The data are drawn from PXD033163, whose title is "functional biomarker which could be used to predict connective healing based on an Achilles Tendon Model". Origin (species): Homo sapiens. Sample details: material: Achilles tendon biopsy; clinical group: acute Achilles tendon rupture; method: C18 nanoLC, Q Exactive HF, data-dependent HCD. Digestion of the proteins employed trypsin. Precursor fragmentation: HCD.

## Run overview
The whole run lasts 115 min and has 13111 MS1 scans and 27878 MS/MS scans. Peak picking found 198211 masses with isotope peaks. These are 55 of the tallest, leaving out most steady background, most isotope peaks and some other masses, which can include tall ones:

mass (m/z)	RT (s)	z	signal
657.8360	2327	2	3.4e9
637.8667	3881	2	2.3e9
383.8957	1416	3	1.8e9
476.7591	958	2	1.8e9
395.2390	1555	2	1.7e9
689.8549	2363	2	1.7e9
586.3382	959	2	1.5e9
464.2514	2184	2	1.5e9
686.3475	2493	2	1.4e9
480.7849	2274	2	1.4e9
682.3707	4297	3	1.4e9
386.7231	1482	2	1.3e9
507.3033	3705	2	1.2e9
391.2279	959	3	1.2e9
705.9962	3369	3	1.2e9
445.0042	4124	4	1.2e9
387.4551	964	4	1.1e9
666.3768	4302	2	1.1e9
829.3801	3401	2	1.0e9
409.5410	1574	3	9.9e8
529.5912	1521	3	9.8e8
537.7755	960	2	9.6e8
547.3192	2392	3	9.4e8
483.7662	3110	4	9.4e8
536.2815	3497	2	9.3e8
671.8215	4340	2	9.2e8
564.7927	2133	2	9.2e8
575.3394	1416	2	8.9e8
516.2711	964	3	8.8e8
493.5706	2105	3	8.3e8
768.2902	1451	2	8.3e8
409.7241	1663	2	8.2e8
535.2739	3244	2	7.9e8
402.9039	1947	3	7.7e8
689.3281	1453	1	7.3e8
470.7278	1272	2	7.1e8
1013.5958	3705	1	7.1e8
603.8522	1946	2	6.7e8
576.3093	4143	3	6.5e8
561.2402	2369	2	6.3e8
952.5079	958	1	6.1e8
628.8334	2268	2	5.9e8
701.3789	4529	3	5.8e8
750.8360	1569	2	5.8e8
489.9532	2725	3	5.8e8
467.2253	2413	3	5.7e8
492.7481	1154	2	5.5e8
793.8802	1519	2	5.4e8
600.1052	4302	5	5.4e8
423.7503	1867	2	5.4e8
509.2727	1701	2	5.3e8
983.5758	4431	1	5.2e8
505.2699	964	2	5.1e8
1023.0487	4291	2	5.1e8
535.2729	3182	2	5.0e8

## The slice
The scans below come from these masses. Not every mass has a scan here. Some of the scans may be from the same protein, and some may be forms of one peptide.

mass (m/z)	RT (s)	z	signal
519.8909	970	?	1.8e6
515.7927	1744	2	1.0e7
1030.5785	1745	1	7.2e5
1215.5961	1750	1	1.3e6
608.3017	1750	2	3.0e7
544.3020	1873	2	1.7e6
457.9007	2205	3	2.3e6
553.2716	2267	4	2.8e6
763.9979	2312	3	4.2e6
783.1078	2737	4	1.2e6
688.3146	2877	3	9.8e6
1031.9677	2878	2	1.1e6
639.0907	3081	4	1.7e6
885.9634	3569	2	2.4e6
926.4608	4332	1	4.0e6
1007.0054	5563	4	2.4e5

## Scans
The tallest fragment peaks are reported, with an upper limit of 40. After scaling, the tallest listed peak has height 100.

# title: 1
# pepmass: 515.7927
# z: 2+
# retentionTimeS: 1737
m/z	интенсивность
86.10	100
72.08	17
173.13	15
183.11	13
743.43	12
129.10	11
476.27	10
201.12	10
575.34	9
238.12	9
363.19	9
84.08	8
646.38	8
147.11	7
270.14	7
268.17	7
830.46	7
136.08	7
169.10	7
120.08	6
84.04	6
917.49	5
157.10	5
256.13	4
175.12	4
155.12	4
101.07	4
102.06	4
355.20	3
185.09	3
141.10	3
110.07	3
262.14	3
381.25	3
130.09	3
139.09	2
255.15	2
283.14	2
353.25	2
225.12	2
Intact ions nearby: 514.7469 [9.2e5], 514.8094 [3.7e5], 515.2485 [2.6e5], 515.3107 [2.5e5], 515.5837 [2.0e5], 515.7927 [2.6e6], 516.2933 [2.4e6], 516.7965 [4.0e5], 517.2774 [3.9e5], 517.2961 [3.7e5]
Best candidate: LSSPAVITDK
Estimated confidence: very high, 99%
Source protein: Plasminogen (PLG, P00747)
Peaks accounted for:
- 72.08: V immonium
- 84.08: K-NH3 immonium
- 86.10: L/I immonium
- 129.10: y_1-H2O
- 130.09: y_1-NH3
- 141.10: internal PA-CO
- 147.11: y_1
- 157.10: internal SP-CO
- 169.10: internal PA
- 173.13: a_2
- 183.11: b_2-H2O
- 185.09: internal SP
- 201.12: b_2
- 238.12: internal SPA-H2O
- 256.13: internal SPA
- 262.14: y_2
- 268.17: internal PAV
- 270.14: b_3-H2O
- 355.20: internal SPAV
- 363.19: y_3
- 381.25: internal PAVI
- 476.27: y_4
- 575.34: y_5
- 646.38: y_6
- 743.43: y_7
- 830.46: y_8
- 917.49: y_9

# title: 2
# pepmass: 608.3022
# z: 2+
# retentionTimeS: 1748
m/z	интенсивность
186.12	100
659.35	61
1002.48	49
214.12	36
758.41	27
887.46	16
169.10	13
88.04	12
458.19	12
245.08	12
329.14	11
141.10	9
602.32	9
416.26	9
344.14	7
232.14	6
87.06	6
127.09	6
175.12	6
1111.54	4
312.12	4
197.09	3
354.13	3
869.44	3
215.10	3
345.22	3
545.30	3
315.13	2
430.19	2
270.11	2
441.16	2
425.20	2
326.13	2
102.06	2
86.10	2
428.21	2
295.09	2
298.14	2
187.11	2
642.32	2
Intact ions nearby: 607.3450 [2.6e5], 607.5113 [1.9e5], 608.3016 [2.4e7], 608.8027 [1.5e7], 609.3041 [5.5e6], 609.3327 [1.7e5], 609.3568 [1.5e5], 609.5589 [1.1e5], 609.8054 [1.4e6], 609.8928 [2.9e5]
Best candidate: NVDEVGGEALGR
Estimated confidence: very high, 99%
Source protein: Hemoglobin subunit beta (HBB, P68871) (or a close relative)
Peaks accounted for:
- 86.10: L/I immonium
- 87.06: a_1
- 88.04: D immonium
- 102.06: E immonium
- 175.12: y_1
- 186.12: a_2
- 187.11: internal VD-CO
- 197.09: b_2-NH3
- 214.12: b_2
- 215.10: internal VD
- 232.14: y_2
- 245.08: internal DE
- 312.12: b_3-NH3
- 315.13: internal GGEA
- 326.13: internal VDE-H2O
- 329.14: b_3
- 344.14: internal VDE
- 345.22: y_3
- 416.26: y_4
- 430.19: a_4
- 441.16: b_4-NH3
- 458.19: b_4
- 545.30: y_5
- 602.32: y_6
- 642.32: y_7-NH3
- 659.35: y_7
- 758.41: y_8
- 869.44: y_9-H2O
- 887.46: y_9
- 1002.48: y_10

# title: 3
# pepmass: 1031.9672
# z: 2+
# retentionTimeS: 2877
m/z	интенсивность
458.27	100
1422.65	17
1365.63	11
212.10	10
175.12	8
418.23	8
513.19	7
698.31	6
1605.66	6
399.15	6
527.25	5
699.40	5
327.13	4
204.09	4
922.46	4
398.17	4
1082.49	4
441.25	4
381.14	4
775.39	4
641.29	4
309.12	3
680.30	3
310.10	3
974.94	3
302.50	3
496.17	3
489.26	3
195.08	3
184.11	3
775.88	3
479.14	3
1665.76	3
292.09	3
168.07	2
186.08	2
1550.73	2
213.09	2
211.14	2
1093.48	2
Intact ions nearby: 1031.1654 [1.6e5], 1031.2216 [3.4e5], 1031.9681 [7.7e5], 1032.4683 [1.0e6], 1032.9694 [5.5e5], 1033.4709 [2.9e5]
Best candidate: NPDADKGPWC(cam)FTTDPSVR
Estimated confidence: very high, 99%
Source protein: Plasminogen (PLG, P00747)
Peaks accounted for:
- 175.12: y_1
- 184.11: a_2
- 195.08: b_2-NH3
- 212.10: b_2
- 213.09: internal PD
- 309.12: b_3-H2O
- 310.10: b_3-NH3
- 327.13: b_3
- 381.14: b_4-NH3
- 398.17: b_4
- 399.15: internal PDAD
- 441.25: y_4-NH3
- 458.27: y_4
- 496.17: b_5-NH3
- 513.19: b_5
- 527.25: internal PDADK
- 641.29: b_6
- 680.30: b_7-H2O
- 698.31: b_7
- 775.39: y_7
- 775.88: y_13(2+)
- 922.46: y_8
- 974.94: y_17(2+)
- 1082.49: y_9
- 1365.63: y_11
- 1422.65: y_12
- 1550.73: y_13
- 1605.66: b_14
- 1665.76: y_14

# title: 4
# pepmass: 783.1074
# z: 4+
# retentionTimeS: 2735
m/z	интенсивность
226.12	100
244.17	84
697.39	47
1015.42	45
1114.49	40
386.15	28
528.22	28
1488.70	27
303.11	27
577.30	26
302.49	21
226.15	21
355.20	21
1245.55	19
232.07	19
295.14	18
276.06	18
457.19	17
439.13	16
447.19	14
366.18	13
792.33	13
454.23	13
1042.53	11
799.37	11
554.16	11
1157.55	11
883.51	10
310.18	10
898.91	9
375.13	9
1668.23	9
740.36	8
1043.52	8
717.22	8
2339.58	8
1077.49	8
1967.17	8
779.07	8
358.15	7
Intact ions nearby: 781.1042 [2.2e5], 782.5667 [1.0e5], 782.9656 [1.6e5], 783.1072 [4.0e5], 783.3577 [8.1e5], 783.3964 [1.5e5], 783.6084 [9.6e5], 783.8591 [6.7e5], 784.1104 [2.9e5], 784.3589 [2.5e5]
Best candidate: (cam)-KLYDYC(cam)DVPQC(cam)AAPSFDC(cam)GKPQVEPK
Estimated confidence: very low, 30%
Source protein: Plasminogen (PLG, P00747), if the peptide is right
Peaks accounted for:
- 226.15: y_2-H2O
- 244.17: y_2
- 303.11: internal C(cam)AA
- 355.20: y_3-H2O
- 375.13: internal C(cam)DV
- 386.15: internal PQC(cam)
- 439.13: internal DYC(cam)
- 447.19: internal PSFD
- 454.23: internal PQVE
- 457.19: internal PQC(cam)A
- 528.22: internal PQC(cam)AA
- 554.16: internal DYC(cam)D
- 577.30: b_4
- 697.39: y_6
- 740.36: b_5
- 1015.42: b_7
- 1042.53: y_9
- 1114.49: b_8
- 1157.55: y_10
- 1488.70: y_13

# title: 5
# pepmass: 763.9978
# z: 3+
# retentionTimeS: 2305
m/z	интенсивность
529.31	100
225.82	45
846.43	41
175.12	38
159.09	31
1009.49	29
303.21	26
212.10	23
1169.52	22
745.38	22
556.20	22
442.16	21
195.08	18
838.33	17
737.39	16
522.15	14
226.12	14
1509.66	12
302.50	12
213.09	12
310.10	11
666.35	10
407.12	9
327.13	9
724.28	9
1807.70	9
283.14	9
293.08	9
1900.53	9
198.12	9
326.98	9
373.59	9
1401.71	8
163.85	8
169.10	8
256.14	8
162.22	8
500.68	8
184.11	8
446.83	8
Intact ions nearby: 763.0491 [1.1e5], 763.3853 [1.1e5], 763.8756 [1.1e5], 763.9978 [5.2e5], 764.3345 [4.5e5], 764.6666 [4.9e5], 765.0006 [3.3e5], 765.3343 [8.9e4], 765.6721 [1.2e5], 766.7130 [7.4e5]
Best candidate: NPDNDPQGPWC(cam)YTTDPEKR
Estimated confidence: very high, 99%
Source protein: Plasminogen (PLG, P00747)
Peaks accounted for:
- 159.09: W immonium
- 175.12: y_1
- 184.11: a_2
- 195.08: b_2-NH3
- 198.12: internal PQ-CO
- 212.10: b_2
- 213.09: internal PD
- 226.12: internal PQ
- 283.14: internal PQG
- 303.21: y_2
- 310.10: b_3-NH3
- 327.13: b_3
- 442.16: internal PDND
- 529.31: y_4
- 556.20: b_5
- 745.38: y_6
- 838.33: b_8
- 846.43: y_7
- 1009.49: y_8
- 1169.52: y_9
- 1509.66: y_12

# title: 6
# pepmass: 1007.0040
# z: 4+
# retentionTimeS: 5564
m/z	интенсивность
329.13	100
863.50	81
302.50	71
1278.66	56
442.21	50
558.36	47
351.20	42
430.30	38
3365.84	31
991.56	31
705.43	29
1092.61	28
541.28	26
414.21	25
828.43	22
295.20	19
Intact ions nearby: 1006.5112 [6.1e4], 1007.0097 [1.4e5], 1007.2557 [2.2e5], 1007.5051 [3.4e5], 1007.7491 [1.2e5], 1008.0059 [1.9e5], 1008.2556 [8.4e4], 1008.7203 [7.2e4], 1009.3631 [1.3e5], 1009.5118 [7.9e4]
Best candidate: VIPAC(cam)LPSPNYVVADRTEC(cam)FITGWGETQGTFGAGLLK
Estimated confidence: low, 60%
Source protein: Plasminogen (PLG, P00747), if the peptide is right
Peaks accounted for:
- 329.13: internal PAC(cam)
- 430.30: y_4
- 442.21: internal IPAC(cam)
- 541.28: b_5
- 558.36: y_6
- 705.43: y_7
- 863.50: y_9
- 991.56: y_10
- 1092.61: y_11
- 1278.66: y_13

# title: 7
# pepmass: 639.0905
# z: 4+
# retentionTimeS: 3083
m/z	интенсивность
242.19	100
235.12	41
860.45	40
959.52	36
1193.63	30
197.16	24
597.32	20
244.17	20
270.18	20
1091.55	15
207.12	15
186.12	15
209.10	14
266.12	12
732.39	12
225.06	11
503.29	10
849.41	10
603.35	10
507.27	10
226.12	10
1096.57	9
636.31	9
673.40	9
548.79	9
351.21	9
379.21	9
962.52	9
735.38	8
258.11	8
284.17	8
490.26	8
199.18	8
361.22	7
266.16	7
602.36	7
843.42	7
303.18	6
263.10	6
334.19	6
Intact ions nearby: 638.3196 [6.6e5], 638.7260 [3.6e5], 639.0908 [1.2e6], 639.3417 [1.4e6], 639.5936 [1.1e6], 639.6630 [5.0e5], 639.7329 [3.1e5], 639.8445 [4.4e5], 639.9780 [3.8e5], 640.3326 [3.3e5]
Best candidate: (cam)-VILGAHQEVNLEPHVQEIEVSR
Estimated confidence: very low, 35%
Source protein: Plasminogen (PLG, P00747), if the peptide is right
Peaks accounted for:
- 207.12: internal PH-CO
- 209.10: internal AH
- 235.12: internal PH
- 242.19: a_2
- 258.11: internal QE
- 266.12: internal HQ
- 270.18: b_2
- 334.19: internal PHV
- 361.22: y_3
- 379.21: internal LGAH
- 490.26: y_4
- 548.79: y_9(2+)
- 597.32: y_10(2+)
- 603.35: y_5
- 732.39: y_6
- 843.42: y_7-NH3
- 860.45: y_7
- 959.52: y_8
- 1096.57: y_9
- 1193.63: y_10

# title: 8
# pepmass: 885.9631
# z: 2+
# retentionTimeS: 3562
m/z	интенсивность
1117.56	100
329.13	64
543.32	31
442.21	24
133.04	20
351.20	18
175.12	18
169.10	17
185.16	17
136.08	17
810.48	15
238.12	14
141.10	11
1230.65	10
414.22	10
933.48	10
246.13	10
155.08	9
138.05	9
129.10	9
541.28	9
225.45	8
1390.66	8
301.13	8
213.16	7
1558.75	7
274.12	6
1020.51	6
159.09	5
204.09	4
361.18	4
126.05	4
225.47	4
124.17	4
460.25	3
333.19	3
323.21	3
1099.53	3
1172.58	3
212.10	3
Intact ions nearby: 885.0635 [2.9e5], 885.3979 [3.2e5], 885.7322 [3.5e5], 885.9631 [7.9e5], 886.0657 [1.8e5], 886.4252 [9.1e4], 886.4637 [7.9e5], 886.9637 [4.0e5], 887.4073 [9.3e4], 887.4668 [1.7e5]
Best candidate: VIPAC(cam)LPSPNYVVADR
Estimated confidence: very high, 99%
Source protein: Plasminogen (PLG, P00747)
Peaks accounted for:
- 133.04: C(cam) immonium
- 136.08: Y immonium
- 141.10: internal PA-CO
- 169.10: internal PA
- 175.12: y_1
- 185.16: a_2
- 212.10: internal PN
- 213.16: b_2
- 246.13: internal C(cam)L-CO
- 274.12: internal C(cam)L
- 329.13: internal PAC(cam)
- 361.18: y_3
- 442.21: internal IPAC(cam)
- 460.25: y_4
- 541.28: b_5
- 933.48: y_8
- 1020.51: y_9
- 1117.56: y_10
- 1230.65: y_11
- 1390.66: y_12

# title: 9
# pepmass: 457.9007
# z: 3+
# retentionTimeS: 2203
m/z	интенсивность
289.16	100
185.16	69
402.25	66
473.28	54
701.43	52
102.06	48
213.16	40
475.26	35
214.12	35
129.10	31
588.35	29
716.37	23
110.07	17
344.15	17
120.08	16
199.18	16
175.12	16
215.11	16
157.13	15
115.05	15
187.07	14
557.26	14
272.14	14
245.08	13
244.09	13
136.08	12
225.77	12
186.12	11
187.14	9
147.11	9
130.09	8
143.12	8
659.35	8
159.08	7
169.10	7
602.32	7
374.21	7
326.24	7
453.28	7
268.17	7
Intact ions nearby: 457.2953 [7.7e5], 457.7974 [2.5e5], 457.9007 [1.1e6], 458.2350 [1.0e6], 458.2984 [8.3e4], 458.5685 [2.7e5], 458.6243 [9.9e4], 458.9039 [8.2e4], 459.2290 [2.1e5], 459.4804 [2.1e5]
Best candidate: unidentified

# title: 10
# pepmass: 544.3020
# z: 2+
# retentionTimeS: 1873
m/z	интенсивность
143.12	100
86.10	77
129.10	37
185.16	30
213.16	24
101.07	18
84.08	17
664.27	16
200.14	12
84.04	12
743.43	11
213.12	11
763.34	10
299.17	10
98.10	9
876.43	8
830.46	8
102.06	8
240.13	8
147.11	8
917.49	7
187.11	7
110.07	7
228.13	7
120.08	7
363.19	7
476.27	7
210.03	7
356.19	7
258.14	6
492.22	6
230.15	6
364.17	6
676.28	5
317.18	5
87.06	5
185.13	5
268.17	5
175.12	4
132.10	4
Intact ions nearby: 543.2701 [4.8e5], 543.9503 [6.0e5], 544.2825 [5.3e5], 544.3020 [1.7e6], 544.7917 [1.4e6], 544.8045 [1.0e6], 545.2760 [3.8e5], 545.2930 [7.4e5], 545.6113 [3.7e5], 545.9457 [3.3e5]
Against scan 1, this peptide measures about 57.02 Da heavier. The peaks in common include scan 1's y_1, y_3, y_4, y_7, y_8 and y_9. Moved by the same mass: scan 1's b_2 to 258.14.
Best candidate: (cam)-LSSPAVITDK
Estimated confidence: moderate, 75%
Source protein: Plasminogen (PLG, P00747), if the peptide is right
Peaks accounted for:
- 84.08: K-NH3 immonium
- 86.10: L/I immonium
- 129.10: y_1-H2O
- 143.12: a_1
- 147.11: y_1
- 185.16: internal VI-CO
- 213.16: internal VI
- 230.15: a_2
- 240.13: b_2-H2O
- 258.14: b_2
- 268.17: internal PAV
- 317.18: a_3
- 363.19: y_3
- 476.27: y_4
- 743.43: y_7
- 830.46: y_8
- 917.49: y_9

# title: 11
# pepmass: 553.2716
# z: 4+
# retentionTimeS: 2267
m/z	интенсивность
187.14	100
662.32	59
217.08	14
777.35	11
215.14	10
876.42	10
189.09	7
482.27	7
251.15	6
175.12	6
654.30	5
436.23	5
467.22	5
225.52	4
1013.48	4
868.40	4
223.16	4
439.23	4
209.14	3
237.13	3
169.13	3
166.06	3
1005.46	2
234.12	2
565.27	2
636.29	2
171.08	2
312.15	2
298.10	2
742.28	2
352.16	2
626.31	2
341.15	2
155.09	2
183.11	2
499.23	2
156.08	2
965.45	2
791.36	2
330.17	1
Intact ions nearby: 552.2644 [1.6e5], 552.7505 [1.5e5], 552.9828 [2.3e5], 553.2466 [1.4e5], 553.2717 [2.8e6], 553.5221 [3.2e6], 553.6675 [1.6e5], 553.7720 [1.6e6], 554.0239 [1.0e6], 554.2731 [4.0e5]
Best candidate: TLSELHC(cam)DKLHVDPENFR
Estimated confidence: high, 90%
Source protein: Hemoglobin subunit beta (HBB, P68871) (or a close relative)
Peaks accounted for:
- 175.12: y_1
- 187.14: a_2
- 189.09: internal SE-CO
- 209.14: internal HV-CO
- 215.14: b_2
- 217.08: internal SE
- 223.16: internal LH-CO
- 237.13: internal HV
- 251.15: internal LH
- 298.10: internal HC(cam)
- 312.15: internal VDP
- 330.17: internal LSE
- 341.15: internal PEN
- 352.16: internal HVD
- 436.23: y_3
- 467.22: internal SELH
- 565.27: y_4
- 662.32: y_5
- 777.35: y_6
- 876.42: y_7
- 1013.48: y_8

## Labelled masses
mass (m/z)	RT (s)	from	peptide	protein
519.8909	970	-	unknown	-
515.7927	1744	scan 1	LSSPAVITDK	PLG
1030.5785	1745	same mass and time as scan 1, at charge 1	LSSPAVITDK	PLG
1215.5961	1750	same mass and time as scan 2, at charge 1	NVDEVGGEALGR	HBB (or a close relative)
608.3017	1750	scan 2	NVDEVGGEALGR	HBB (or a close relative)
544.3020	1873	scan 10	(cam)-LSSPAVITDK (uncertain)	PLG, if the peptide is right
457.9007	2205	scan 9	unknown	-
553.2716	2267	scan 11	TLSELHC(cam)DKLHVDPENFR	HBB (or a close relative)
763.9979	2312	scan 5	NPDNDPQGPWC(cam)YTTDPEKR	PLG
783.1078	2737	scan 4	(cam)-KLYDYC(cam)DVPQC(cam)AAPSFDC(cam)GKPQVEPK (only a guess)	PLG, if the peptide is right
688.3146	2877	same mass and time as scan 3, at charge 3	NPDADKGPWC(cam)FTTDPSVR	PLG
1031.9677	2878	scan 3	NPDADKGPWC(cam)FTTDPSVR	PLG
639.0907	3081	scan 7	(cam)-VILGAHQEVNLEPHVQEIEVSR (only a guess)	PLG, if the peptide is right
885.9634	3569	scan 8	VIPAC(cam)LPSPNYVVADR	PLG
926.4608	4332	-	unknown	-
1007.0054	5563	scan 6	VIPAC(cam)LPSPNYVVADRTEC(cam)FITGWGETQGTFGAGLLK (uncertain)	PLG, if the peptide is right

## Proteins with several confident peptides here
- Scans 1, 3, 5 and 8: 4 peptides of Plasminogen (PLG, P00747). These scans cover residues 154-172, 428-445 and 671-696 of its 810 residues. Scans 4, 6, 7 and 10 may belong here too.
- Scans 2 and 11: 2 peptides of Hemoglobin subunit beta (HBB, P68871). These scans cover residues 20-31 and 88-105 of its 147 residues.